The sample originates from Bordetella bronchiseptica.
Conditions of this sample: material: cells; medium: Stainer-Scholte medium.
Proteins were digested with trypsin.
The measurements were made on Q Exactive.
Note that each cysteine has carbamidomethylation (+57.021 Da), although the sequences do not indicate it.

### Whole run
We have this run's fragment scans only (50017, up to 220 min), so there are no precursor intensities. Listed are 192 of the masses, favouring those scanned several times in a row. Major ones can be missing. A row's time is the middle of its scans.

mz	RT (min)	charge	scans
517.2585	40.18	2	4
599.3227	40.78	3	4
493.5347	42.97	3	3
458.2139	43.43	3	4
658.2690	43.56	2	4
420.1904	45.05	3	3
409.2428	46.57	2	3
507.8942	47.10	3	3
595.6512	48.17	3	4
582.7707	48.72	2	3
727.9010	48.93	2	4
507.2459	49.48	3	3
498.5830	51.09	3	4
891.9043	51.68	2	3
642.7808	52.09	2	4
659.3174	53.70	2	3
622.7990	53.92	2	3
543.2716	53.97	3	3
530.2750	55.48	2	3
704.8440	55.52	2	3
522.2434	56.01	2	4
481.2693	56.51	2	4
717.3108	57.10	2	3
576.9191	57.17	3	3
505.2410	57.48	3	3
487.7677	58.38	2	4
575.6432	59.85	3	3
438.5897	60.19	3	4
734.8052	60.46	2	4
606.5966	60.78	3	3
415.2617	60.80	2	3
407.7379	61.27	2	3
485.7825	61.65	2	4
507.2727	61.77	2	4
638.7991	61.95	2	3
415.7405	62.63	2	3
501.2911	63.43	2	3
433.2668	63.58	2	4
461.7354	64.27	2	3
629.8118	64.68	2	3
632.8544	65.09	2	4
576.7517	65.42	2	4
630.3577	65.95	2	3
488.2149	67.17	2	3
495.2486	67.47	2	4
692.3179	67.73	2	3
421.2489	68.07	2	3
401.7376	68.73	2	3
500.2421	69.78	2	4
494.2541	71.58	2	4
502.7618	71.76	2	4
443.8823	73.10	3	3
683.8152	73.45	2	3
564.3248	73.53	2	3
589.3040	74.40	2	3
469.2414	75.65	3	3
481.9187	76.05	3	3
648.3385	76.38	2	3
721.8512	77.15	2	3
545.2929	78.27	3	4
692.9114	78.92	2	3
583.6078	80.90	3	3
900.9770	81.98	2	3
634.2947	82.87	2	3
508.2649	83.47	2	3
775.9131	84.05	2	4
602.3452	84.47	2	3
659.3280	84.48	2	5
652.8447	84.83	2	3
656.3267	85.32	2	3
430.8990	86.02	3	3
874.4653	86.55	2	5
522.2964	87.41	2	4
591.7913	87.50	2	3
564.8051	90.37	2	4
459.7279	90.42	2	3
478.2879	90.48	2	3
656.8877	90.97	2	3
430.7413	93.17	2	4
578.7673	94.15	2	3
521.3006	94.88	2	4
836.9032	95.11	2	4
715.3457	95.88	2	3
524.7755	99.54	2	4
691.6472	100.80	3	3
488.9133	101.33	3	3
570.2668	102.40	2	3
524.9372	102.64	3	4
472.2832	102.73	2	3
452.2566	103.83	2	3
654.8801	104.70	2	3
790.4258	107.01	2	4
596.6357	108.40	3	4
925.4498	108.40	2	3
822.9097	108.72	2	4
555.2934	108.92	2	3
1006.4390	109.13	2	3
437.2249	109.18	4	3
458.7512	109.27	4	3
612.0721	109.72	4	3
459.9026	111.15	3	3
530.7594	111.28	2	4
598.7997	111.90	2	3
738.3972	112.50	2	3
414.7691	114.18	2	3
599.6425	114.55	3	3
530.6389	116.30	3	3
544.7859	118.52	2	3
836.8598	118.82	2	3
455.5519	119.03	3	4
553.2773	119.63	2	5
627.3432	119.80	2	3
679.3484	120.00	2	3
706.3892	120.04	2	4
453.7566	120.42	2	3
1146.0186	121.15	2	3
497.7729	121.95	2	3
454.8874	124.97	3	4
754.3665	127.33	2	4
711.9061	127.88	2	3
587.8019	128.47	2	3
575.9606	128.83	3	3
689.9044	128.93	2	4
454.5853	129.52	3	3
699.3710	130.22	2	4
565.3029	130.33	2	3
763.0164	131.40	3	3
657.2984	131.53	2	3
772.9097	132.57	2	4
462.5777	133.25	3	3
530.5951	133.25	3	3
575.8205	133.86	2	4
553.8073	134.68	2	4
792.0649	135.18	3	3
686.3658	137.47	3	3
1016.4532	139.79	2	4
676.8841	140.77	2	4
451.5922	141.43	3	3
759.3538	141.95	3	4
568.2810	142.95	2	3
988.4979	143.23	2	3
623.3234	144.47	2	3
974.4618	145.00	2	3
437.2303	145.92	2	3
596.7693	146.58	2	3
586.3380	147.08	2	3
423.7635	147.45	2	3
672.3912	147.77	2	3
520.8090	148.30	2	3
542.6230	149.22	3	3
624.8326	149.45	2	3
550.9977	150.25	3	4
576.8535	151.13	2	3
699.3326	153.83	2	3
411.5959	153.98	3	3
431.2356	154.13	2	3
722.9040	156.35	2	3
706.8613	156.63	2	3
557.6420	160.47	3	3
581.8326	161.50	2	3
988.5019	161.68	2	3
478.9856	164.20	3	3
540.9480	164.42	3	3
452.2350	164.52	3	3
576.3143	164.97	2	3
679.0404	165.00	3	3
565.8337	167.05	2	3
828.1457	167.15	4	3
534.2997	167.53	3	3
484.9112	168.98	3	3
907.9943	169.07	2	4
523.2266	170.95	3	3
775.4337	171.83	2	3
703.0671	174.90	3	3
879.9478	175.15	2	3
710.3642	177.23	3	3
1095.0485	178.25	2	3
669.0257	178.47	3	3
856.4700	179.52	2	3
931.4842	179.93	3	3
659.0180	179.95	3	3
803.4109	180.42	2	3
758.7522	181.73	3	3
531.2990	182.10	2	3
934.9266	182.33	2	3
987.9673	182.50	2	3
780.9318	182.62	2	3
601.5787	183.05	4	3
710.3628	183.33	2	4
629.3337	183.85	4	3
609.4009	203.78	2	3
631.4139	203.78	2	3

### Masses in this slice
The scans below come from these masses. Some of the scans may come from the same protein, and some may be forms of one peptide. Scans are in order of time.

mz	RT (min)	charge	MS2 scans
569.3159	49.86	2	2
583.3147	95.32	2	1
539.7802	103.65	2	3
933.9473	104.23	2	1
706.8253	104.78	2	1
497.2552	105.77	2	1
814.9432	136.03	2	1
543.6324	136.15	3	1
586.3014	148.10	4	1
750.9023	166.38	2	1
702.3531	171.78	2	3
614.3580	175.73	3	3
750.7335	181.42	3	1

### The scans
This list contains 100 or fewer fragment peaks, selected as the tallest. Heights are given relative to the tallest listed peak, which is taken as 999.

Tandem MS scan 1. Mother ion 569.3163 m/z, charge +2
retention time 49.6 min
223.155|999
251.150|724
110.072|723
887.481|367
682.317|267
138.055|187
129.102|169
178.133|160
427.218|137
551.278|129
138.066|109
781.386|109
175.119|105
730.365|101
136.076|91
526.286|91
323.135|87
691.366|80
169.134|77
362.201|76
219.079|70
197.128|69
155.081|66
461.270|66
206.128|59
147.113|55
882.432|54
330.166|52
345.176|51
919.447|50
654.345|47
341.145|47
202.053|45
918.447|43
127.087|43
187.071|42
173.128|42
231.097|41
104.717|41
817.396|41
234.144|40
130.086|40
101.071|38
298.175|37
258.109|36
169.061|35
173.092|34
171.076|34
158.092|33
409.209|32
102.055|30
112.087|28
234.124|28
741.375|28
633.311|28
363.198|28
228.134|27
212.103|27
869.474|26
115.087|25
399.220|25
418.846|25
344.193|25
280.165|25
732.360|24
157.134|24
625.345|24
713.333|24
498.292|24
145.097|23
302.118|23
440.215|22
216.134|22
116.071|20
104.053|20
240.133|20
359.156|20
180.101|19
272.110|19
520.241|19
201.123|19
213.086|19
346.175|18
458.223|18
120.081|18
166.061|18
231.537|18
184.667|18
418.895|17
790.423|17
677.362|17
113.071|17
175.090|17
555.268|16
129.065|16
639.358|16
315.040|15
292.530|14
Peptide call: HLPVTEVQSK
Confidence: 0.99
From: Isoleucine--tRNA ligase (ileS, Q7WKD5)
Fragment ions: a2 223.155, b2 251.150, imm(H) 110.072, y8 887.481, y1-H2O 129.102, internal PVTE 427.218, internal PVTEV 526.286, y6 691.366, internal PV-CO 169.134, y3 362.201, internal PV 197.128, y4 461.270, y1 147.113, internal VTE 330.166, y3-NH3 345.176, internal PVTEVQ 654.345, internal VT-CO 173.128, internal TE 231.097, y2 234.144, y1-NH3 130.086, imm(Q) 101.071, internal PVT 298.175, imm(E) 102.055, internal VQ 228.134, y8-H2O 869.474, y3-H2O 344.193, internal PVT-H2O 280.165, y2-H2O 216.134, internal VT 201.123, internal TE-H2O 213.086, y7 790.423, b6 677.362
Probably mixed in: EGATVMSTSTR (2+, m/z 570.27): y1 175.119, b2 187.071, b3 258.109, b4 359.156, y3 363.198, b5 458.223, y5 551.278, y6 682.317, y7 781.386, y8 882.432

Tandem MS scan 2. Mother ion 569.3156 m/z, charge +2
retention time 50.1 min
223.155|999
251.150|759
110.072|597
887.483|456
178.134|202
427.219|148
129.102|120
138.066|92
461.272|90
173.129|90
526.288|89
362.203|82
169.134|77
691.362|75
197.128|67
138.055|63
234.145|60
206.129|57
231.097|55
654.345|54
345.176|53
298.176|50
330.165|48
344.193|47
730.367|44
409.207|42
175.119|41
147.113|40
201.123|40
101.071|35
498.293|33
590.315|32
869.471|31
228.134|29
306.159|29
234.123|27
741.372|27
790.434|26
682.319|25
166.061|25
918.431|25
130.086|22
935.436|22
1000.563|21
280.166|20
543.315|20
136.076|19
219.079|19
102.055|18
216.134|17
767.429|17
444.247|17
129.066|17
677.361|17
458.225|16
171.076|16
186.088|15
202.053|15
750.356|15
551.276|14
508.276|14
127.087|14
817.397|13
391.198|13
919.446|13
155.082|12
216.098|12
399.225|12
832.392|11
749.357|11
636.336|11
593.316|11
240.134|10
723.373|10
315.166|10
The same precursor as scan 1. The peaks in common include that scan's b6, y1, y2, y3, y4, y6, y7 and y8.
Peptide call: HLPVTEVQSK
Confidence: 0.99
From: Isoleucine--tRNA ligase (ileS, Q7WKD5)
Fragment ions: a2 223.155, b2 251.150, imm(H) 110.072, y8 887.483, internal PVTE 427.219, y1-H2O 129.102, y4 461.272, internal VT-CO 173.129, internal PVTEV 526.288, y3 362.203, internal PV-CO 169.134, y6 691.362, internal PV 197.128, y2 234.145, internal TE 231.097, internal PVTEVQ 654.345, y3-NH3 345.176, internal PVT 298.176, internal VTE 330.165, y3-H2O 344.193, y1 147.113, internal VT 201.123, imm(Q) 101.071, y5 590.315, y8-H2O 869.471, internal VQ 228.134, y7 790.434, y1-NH3 130.086, y9 1000.563, internal PVT-H2O 280.166, imm(E) 102.055, y2-H2O 216.134, y8^2 444.247, b6 677.361, internal TEVQ 458.225, internal QS 216.098, internal VQS 315.166

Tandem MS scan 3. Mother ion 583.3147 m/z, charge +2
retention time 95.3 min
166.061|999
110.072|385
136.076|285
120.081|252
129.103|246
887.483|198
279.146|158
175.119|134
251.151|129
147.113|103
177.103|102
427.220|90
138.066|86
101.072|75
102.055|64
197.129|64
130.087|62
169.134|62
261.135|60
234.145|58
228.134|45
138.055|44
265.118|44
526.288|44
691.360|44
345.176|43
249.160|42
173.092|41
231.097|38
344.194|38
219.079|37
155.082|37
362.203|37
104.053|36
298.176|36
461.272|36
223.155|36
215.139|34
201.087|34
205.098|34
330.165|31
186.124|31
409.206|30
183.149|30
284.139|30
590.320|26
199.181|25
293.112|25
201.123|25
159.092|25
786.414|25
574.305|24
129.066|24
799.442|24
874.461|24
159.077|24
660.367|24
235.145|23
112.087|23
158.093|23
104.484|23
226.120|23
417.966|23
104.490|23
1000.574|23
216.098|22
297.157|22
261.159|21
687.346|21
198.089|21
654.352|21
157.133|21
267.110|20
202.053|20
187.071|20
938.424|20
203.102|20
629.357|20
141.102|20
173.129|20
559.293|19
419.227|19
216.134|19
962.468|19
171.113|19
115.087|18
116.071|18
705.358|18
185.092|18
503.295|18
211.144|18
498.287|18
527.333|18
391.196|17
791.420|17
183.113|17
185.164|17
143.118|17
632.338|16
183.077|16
Compared with scan 1, this peptide measures about 28.00 Da heavier. Recurring here: scan 1's y1, y2, y3, y4, y6 and y8. Shifted by that mass: that scan's b2 to 279.146, b6 to 705.358.
Peptide call: [+27.9949]-HLPVTEVQSK
Confidence: 0.90
From: Isoleucine--tRNA ligase (ileS, Q7WKD5)
Fragment ions: b1 166.061, imm(H) 110.072, y1-H2O 129.103, y8 887.483, b2 279.146, a2 251.151, y1 147.113, internal PVTE 427.220, a1 138.066, imm(Q) 101.072, imm(E) 102.055, internal PV 197.129, y1-NH3 130.087, internal PV-CO 169.134, b2-H2O 261.135, y2 234.145, internal VQ 228.134, internal PVTEV 526.288, y6 691.360, y3-NH3 345.176, internal TE 231.097, y3-H2O 344.194, y3 362.203, internal PVT 298.176, y4 461.272, internal VTE 330.165, internal LP-CO 183.149, y5 590.320, internal VT 201.123, b7-H2O 786.414, p-H2O^2 574.305, y9 1000.574, internal QS 216.098, b6-H2O 687.346, internal QS-H2O 198.089, internal TE-CO 203.102, internal VT-CO 173.129, y2-H2O 216.134, b6 705.358, internal LP 211.144, internal VT-H2O 183.113

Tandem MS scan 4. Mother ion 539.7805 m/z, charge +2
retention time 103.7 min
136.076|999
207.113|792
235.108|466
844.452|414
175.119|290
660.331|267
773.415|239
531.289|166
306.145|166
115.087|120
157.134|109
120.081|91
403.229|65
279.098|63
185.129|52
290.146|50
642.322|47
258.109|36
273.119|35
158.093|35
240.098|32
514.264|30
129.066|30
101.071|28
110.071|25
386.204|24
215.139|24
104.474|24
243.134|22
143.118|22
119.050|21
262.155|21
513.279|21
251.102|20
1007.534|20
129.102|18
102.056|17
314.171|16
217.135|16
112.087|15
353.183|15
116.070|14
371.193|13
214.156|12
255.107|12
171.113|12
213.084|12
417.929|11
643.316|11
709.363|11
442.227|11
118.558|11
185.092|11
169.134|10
Peptide call: AYALEQIDR
Confidence: 0.99
From: Isoleucine--tRNA ligase (ileS, Q7WKD5)
Fragment ions: imm(Y) 136.076, a2 207.113, b2 235.108, y7 844.452, y1 175.119, y5 660.331, y6 773.415, y4 531.289, b3 306.145, internal AL-CO 157.134, y3 403.229, internal AL 185.129, y2 290.146, y5-H2O 642.322, internal EQ 258.109, y2-NH3 273.119, y1-NH3 158.093, internal EQ-H2O 240.098, y4-NH3 514.264, imm(Q) 101.071, y3-NH3 386.204, internal LE-CO 215.139, internal LE 243.134, y4-H2O 513.279, imm(E) 102.056, internal ALE 314.171, imm(R-NH3) 112.087, internal LEQ-H2O 353.183, internal LEQ 371.193, internal ALEQ 442.227

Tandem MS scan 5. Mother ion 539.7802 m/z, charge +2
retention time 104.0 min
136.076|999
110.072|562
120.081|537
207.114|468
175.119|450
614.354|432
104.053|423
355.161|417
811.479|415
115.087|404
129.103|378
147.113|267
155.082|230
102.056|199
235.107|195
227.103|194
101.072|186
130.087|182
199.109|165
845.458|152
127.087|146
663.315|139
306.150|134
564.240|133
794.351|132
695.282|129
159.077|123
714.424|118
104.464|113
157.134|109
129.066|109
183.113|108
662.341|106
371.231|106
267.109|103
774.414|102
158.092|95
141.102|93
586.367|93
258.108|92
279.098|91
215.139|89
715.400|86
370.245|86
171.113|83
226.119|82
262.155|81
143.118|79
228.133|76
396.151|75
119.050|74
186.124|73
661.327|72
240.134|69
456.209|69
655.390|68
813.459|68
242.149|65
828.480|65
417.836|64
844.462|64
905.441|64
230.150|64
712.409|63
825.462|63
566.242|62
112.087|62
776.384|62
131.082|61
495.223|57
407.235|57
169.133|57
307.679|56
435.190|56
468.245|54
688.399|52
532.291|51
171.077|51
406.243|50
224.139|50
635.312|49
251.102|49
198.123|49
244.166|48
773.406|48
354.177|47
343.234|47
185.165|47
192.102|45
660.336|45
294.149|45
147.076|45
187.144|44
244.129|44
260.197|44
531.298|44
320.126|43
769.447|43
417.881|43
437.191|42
Same precursor as scan 4 and at about the same time. Shared peaks include scan 4's b2, b3, y1, y4, y5, y6 and y7.
Peptide call: AYALEQIDR
Confidence: 0.98
From: Isoleucine--tRNA ligase (ileS, Q7WKD5)
Fragment ions: imm(Y) 136.076, a2 207.114, y1 175.119, imm(E) 102.056, b2 235.107, imm(Q) 101.072, b3 306.150, y1-NH3 158.092, y7 844.462, imm(R-NH3) 112.087, y6 773.406, y5 660.336, y4 531.298

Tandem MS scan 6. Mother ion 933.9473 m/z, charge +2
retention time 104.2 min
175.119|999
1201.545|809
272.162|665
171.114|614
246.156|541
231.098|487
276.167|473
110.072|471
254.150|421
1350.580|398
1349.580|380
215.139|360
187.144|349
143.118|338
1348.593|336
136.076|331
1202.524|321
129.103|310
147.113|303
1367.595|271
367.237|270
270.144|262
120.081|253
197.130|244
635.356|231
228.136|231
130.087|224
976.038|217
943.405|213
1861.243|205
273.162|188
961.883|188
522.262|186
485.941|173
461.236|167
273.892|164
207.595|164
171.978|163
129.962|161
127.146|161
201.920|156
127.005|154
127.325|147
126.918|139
Peptide call: unassigned

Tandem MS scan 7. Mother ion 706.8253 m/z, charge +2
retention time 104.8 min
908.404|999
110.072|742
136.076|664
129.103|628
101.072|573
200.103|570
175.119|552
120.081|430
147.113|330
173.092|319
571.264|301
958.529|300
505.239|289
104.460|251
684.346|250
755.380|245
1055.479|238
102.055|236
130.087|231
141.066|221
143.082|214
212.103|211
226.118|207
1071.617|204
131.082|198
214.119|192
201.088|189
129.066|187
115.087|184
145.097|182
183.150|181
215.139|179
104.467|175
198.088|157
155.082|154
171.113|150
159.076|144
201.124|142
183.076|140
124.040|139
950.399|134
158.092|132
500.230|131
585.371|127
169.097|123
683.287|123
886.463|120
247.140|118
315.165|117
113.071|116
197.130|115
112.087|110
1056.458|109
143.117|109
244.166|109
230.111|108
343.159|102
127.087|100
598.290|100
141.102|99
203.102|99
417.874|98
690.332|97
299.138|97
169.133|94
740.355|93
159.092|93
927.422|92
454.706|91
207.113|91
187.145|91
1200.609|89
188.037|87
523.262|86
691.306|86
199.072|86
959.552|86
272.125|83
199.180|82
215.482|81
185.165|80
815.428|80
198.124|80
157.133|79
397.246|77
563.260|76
Peptide call: GTAQFPQCGFSGR
Confidence: 0.99
From: Glutaredoxin (grxD, A0ABR4RLE8)
Fragment ions: y8 908.404, imm(Q) 101.072, y1 175.119, imm(F) 120.081, b5 505.239, y9 1055.479, b2-H2O 141.066, b3-H2O 212.103, a2 131.082, b2 159.076, y1-NH3 158.092, y6 683.287, imm(R-NH3) 112.087, b3 230.111, y8^2 454.706, y5 523.262

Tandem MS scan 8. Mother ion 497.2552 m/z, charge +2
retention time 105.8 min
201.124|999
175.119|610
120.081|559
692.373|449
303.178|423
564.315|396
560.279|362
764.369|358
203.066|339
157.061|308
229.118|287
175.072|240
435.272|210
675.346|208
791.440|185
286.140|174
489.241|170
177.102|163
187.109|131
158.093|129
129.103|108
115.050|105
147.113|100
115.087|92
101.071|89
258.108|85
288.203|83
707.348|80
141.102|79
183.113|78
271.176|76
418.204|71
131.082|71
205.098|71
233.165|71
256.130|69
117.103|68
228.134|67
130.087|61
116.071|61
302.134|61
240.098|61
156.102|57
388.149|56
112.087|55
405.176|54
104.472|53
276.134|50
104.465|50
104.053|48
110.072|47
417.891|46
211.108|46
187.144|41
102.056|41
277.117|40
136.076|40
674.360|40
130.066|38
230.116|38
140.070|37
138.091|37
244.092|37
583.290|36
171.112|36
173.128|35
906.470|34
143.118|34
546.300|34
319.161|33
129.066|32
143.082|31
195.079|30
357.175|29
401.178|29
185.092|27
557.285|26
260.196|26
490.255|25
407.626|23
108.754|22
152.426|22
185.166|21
Peptide call: SDVQEFIR
Confidence: 0.99
From: Glutaredoxin (grxD, A0ABR4RLE8)
Fragment ions: y1 175.119, imm(F) 120.081, y5 692.373, y4 564.315, b2 203.066, a2 175.072, y3 435.272, y5-NH3 675.346, y6 791.440, y1-NH3 158.093, imm(Q) 101.071, y2 288.203, y2-NH3 271.176, b3 302.134, imm(R-NH3) 112.087, internal QEF 405.176, imm(E) 102.056, y5-H2O 674.360, y7 906.470, y4-H2O 546.300, internal VQE 357.175

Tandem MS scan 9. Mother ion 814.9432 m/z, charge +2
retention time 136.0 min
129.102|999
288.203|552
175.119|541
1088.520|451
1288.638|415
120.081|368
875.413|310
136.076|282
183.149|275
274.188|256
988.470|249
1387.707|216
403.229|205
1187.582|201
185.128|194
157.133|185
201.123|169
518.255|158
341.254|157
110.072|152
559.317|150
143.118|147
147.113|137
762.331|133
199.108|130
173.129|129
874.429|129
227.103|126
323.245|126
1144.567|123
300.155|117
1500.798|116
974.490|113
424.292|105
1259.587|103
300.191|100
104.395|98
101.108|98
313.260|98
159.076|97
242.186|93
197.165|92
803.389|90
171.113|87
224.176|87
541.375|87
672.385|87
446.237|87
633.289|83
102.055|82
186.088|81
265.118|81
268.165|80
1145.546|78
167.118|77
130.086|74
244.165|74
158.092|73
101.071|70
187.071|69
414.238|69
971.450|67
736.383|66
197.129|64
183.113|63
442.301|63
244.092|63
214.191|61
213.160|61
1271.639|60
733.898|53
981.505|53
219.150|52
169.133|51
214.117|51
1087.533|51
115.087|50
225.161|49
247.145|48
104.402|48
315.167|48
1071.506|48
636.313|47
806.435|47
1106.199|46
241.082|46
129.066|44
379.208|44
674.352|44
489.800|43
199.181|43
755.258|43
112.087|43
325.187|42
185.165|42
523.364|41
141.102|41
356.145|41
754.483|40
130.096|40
Peptide call: KLVTVNVLEDDEVR
Confidence: 0.99
From: Glutaredoxin (grxD, A0ABR4RLE8)
Fragment ions: y1 175.119, y9 1088.520, y11 1288.638, y7 875.413, y2 274.188, y12 1387.707, y3 403.229, y10 1187.582, y4 518.255, b3 341.254, y6 762.331, b3-H2O 323.245, y13 1500.798, y8 974.490, b4-H2O 424.292, internal VTV 300.191, a1 101.108, a3 313.260, b2 242.186, b2-H2O 224.176, b5 541.375, y5 633.289, imm(E) 102.055, y1-NH3 158.092, internal VTVN 414.238, b4 442.301, a2 214.191, b2-NH3 225.161, internal TVN 315.167, y9-NH3 1071.506, y11-NH3^2 636.313, p-NH3^2 806.435, b9-H2O^2 489.800, imm(R-NH3) 112.087, b5-H2O 523.364, b7 754.483

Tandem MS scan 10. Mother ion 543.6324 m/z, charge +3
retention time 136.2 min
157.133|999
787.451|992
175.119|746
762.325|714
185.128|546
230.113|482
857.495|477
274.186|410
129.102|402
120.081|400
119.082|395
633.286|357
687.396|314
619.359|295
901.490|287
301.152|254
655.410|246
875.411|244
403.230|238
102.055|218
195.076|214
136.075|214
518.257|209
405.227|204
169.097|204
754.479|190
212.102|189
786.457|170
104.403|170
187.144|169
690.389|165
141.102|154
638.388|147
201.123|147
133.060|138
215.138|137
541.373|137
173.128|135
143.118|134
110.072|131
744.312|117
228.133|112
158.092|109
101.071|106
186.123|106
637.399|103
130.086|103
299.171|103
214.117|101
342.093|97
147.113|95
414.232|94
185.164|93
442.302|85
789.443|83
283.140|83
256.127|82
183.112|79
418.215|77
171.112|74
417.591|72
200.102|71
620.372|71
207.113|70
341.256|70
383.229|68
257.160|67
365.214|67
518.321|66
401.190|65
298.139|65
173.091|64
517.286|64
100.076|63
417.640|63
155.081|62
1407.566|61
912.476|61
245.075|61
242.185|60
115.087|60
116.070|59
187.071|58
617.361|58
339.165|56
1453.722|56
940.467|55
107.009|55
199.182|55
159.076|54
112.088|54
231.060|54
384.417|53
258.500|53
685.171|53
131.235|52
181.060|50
The same neutral mass as scan 9, at another charge and at about the same time. Shared peaks include scan 9's b7, y1, y2, y3, y4, y5, y6 and y7.
Peptide call: KLVTVNVLEDDEVR
Confidence: 0.99
From: Glutaredoxin (grxD, A0ABR4RLE8)
Fragment ions: y1 175.119, y6 762.325, y2 274.186, y5 633.286, b6 655.410, y7 875.411, y3 403.230, imm(E) 102.055, y4 518.257, b7 754.479, b6-NH3 638.388, b5 541.373, y6-H2O 744.312, y1-NH3 158.092, b6-H2O 637.399, internal VTVN 414.232, b4 442.302, b3 341.256, y2-NH3 257.160, b2 242.185, imm(R-NH3) 112.088
Probably mixed in: TQAVGLVGWR (2+, m/z 543.81): b2 230.113, b3 301.152, y4 517.286, y6 687.396, y7 786.457, y8 857.495

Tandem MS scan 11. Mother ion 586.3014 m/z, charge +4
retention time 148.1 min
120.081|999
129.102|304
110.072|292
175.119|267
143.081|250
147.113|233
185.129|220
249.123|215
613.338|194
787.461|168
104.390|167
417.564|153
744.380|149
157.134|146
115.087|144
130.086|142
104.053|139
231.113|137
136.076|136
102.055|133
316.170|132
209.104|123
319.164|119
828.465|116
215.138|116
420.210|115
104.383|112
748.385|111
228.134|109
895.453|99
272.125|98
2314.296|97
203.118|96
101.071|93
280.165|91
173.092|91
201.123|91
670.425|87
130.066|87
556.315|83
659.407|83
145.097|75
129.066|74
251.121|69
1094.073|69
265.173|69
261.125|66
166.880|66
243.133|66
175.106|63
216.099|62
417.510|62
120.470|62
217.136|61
Peptide call: none found

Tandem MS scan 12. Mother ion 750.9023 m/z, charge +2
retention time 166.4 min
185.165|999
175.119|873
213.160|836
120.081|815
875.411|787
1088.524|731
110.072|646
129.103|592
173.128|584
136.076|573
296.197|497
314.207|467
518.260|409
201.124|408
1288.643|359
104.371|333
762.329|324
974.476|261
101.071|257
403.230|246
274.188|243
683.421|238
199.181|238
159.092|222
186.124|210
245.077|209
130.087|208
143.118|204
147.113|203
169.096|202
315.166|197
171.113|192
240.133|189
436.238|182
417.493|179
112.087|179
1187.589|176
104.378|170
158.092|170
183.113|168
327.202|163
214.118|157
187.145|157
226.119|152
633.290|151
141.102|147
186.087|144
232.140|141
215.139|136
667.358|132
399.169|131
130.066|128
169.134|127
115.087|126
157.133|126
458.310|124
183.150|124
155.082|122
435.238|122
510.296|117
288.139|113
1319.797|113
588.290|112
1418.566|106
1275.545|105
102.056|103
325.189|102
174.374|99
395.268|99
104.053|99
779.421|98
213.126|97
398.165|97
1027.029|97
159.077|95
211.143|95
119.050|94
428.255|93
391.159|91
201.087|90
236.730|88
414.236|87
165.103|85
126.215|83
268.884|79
Compared with scan 9, the neutral mass is about 128.08 Da lighter. Recurring here: that scan's y4, y5, y6, y7, y8, y9, y10 and y11.
Peptide call: LVTVNVLEDDEVR
Confidence: 0.99
From: Glutaredoxin (grxD, A0ABR4RLE8)
Fragment ions: a2 185.165, y1 175.119, b2 213.160, y7 875.411, y9 1088.524, b3-H2O 296.197, b3 314.207, y4 518.260, y11 1288.643, y6 762.329, y8 974.476, y3 403.230, y2 274.188, internal TVN 315.166, imm(R-NH3) 112.087, y10 1187.589, y1-NH3 158.092, internal NVL 327.202, y5 633.290, b5-NH3 510.296, imm(E) 102.056, b4-H2O 395.268, internal VTVN 414.236

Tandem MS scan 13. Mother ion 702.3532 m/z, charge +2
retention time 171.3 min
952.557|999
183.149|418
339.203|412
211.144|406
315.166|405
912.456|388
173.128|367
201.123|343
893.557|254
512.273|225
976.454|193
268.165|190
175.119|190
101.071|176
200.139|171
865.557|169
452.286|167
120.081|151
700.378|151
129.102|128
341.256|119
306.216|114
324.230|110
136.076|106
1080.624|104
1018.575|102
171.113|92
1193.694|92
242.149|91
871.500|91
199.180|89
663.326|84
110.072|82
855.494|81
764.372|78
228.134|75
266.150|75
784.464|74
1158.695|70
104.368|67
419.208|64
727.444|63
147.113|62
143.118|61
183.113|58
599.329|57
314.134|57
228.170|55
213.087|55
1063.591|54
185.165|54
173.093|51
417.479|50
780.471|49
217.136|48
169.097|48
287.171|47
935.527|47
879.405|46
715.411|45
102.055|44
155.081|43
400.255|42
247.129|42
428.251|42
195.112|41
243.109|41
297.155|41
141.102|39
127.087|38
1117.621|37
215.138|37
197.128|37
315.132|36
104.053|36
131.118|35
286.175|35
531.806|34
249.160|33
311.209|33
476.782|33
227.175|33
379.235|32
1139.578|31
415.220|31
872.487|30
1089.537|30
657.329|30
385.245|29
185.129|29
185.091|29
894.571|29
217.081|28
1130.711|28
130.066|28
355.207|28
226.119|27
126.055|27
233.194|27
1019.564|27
Peptide call: SLNLPDTPFPM[+15.9949]R
Confidence: 0.99
From: Isoleucine--tRNA ligase (ileS, Q7WKD5)
Fragment ions: b3 315.166, y8-CH4SO 912.456, a2 173.128, b2 201.123, y8 976.454, y1 175.119, imm(F) 120.081, y6-CH4SO 700.378, y5 663.326, y6 764.372, y3 419.208, b2-H2O 183.113, y5-CH4SO 599.329, internal PDT 314.134, a3 287.171, y7 879.405, a4 400.255, b4 428.251, b3-H2O 297.155, imm(M) 104.053, y10-CH4SO 1139.578, y9 1089.537, y3-CH4SO 355.207
Probably mixed in: LPLQPAGPQTLLR (2+, m/z 702.42): b2 211.144, b3 324.230, b4 452.286, y6 727.444, y7 784.464, y9 952.557, y11 1193.694

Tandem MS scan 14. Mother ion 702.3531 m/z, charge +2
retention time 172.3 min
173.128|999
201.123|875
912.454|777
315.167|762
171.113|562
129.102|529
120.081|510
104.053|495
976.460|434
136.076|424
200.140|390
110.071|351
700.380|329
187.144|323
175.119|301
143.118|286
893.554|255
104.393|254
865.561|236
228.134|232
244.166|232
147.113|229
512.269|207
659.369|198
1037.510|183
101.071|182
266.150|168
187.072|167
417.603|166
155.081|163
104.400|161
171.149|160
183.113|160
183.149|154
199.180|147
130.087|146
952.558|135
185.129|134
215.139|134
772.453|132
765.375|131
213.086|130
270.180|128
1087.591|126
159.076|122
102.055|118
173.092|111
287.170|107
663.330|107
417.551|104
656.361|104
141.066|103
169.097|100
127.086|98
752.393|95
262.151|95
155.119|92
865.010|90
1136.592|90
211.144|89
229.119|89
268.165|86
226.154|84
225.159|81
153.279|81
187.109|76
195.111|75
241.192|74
Same precursor as scan 13. Recurring here: scan 13's b2, b3, y1, y5 and y8.
Peptide call: SLNLPDTPFPM[+15.9949]R
Confidence: 0.90
From: Isoleucine--tRNA ligase (ileS, Q7WKD5)
Fragment ions: a2 173.128, b2 201.123, y8-CH4SO 912.454, b3 315.167, imm(F) 120.081, imm(M) 104.053, y8 976.460, y6-CH4SO 700.380, y1 175.119, b2-H2O 183.113, a3 287.170, y5 663.330

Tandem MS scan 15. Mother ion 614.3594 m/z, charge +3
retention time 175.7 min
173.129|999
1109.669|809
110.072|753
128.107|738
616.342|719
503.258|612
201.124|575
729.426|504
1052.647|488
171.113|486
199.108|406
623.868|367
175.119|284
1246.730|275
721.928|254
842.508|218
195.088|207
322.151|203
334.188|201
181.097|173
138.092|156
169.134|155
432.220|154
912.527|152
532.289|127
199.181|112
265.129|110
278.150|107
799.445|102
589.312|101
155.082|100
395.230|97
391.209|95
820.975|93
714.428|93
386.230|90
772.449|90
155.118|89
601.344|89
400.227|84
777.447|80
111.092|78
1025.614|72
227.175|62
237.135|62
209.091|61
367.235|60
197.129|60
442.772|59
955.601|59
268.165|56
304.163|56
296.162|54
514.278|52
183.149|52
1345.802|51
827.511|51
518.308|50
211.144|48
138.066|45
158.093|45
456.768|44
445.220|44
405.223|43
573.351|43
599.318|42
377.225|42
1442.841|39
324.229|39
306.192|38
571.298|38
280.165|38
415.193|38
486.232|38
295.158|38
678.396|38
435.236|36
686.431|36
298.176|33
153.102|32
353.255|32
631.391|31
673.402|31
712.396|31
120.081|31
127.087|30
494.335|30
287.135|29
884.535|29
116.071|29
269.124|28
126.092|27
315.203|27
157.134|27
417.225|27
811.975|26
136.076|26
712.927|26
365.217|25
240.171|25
Peptide call: VTPTPVHGPLLLLAQER
Confidence: 0.99
From: Isoleucine--tRNA ligase (ileS, Q7WKD5)
Fragment ions: a2 173.129, y10 1109.669, imm(H) 110.072, y5 616.342, y4 503.258, b2 201.124, y6 729.426, y9 1052.647, internal TP-CO 171.113, internal TP 199.108, y11^2 623.868, y1 175.119, y11 1246.730, y13^2 721.928, y7 842.508, internal HG 195.088, internal PVH 334.188, internal TP-H2O 181.097, internal PV-CO 169.134, y3 432.220, internal PTPVH 532.289, internal LL-CO 199.181, internal PTP-H2O 278.150, internal PTPVHG 589.312, internal GP 155.082, internal PTPV 395.230, internal PVHG 391.209, y15^2 820.975, y14^2 772.449, internal PVHGPL 601.344, internal LL 227.175, internal VH 237.135, internal PV 197.129, y8 955.601, internal GPL 268.165, y2 304.163, internal PTP 296.162, internal PL-CO 183.149, y12 1345.802, internal PL 211.144, y1-NH3 158.093, internal HGPL 405.223, y5-NH3 599.318, y13 1442.841, internal PLL 324.229, b3-H2O 280.165, y3-NH3 415.193, y4-NH3 486.232, internal TPVH 435.236, b3 298.176, y12^2 673.402, y6-NH3 712.396, internal GP-CO 127.087, y2-NH3 287.135, y15-H2O^2 811.975, y13-H2O^2 712.927, y6^2 365.217

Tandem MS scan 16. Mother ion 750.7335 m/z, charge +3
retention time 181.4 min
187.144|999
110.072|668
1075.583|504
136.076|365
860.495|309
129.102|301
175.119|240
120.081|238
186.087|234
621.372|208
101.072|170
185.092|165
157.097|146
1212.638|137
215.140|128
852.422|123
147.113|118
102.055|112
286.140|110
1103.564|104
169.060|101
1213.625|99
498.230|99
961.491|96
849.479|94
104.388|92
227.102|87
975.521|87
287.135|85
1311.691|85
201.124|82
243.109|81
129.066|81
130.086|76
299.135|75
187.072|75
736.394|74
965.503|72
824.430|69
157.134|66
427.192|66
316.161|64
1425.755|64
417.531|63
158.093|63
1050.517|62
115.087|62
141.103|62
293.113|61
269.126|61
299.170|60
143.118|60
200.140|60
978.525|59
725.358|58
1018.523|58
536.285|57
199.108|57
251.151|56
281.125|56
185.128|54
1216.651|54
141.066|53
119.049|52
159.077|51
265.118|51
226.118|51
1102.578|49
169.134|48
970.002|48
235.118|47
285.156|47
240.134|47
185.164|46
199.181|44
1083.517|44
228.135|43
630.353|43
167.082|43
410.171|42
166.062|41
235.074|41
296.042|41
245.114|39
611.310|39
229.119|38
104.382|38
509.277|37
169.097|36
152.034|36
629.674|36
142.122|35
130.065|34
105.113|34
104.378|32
Peptide call: TIPSNQALNVHPEIDYALVR
Confidence: 0.99
From: Isoleucine--tRNA ligase (ileS, Q7WKD5)
Fragment ions: a2 187.144, imm(H) 110.072, y9 1075.583, imm(Y) 136.076, y1 175.119, y5 621.372, imm(Q) 101.072, y10 1212.638, b2 215.140, imm(E) 102.055, internal PSNQA 498.230, y8-NH3 961.491, y7 849.479, y11 1311.691, internal PSN 299.135, y6 736.394, internal PSNQ 427.192, y12 1425.755, y1-NH3 158.093, internal ALN 299.170, y8 978.525, y18^2 1018.523, internal PSN-H2O 281.125, y17^2 970.002

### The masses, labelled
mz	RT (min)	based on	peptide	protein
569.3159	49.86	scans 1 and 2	HLPVTEVQSK	ileS
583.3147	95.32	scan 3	[+27.9949]-HLPVTEVQSK	ileS
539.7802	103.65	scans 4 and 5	AYALEQIDR	ileS
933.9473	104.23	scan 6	not assigned	-
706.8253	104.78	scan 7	GTAQFPQCGFSGR	grxD
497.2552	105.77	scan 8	SDVQEFIR	grxD
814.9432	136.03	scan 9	KLVTVNVLEDDEVR	grxD
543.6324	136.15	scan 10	KLVTVNVLEDDEVR	grxD
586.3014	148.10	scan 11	not assigned	-
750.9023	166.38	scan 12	LVTVNVLEDDEVR	grxD
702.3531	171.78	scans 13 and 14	SLNLPDTPFPM[+15.9949]R	ileS
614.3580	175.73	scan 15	VTPTPVHGPLLLLAQER	ileS
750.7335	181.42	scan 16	TIPSNQALNVHPEIDYALVR	ileS

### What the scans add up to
- Scans 1, 2, 3, 4, 5, 13, 14, 15 and 16: 5 peptides of Isoleucine--tRNA ligase (ileS, Q7WKD5). These scans cover residues 6-17, 112-121, 124-132 and 241-277 of its 953 residues.
- Scans 7, 8, 9, 10 and 12: 4 peptides of Glutaredoxin (grxD, A0ABR4RLE8). These scans cover residues 2-9, 23-35 and 47-60 of its 108 residues.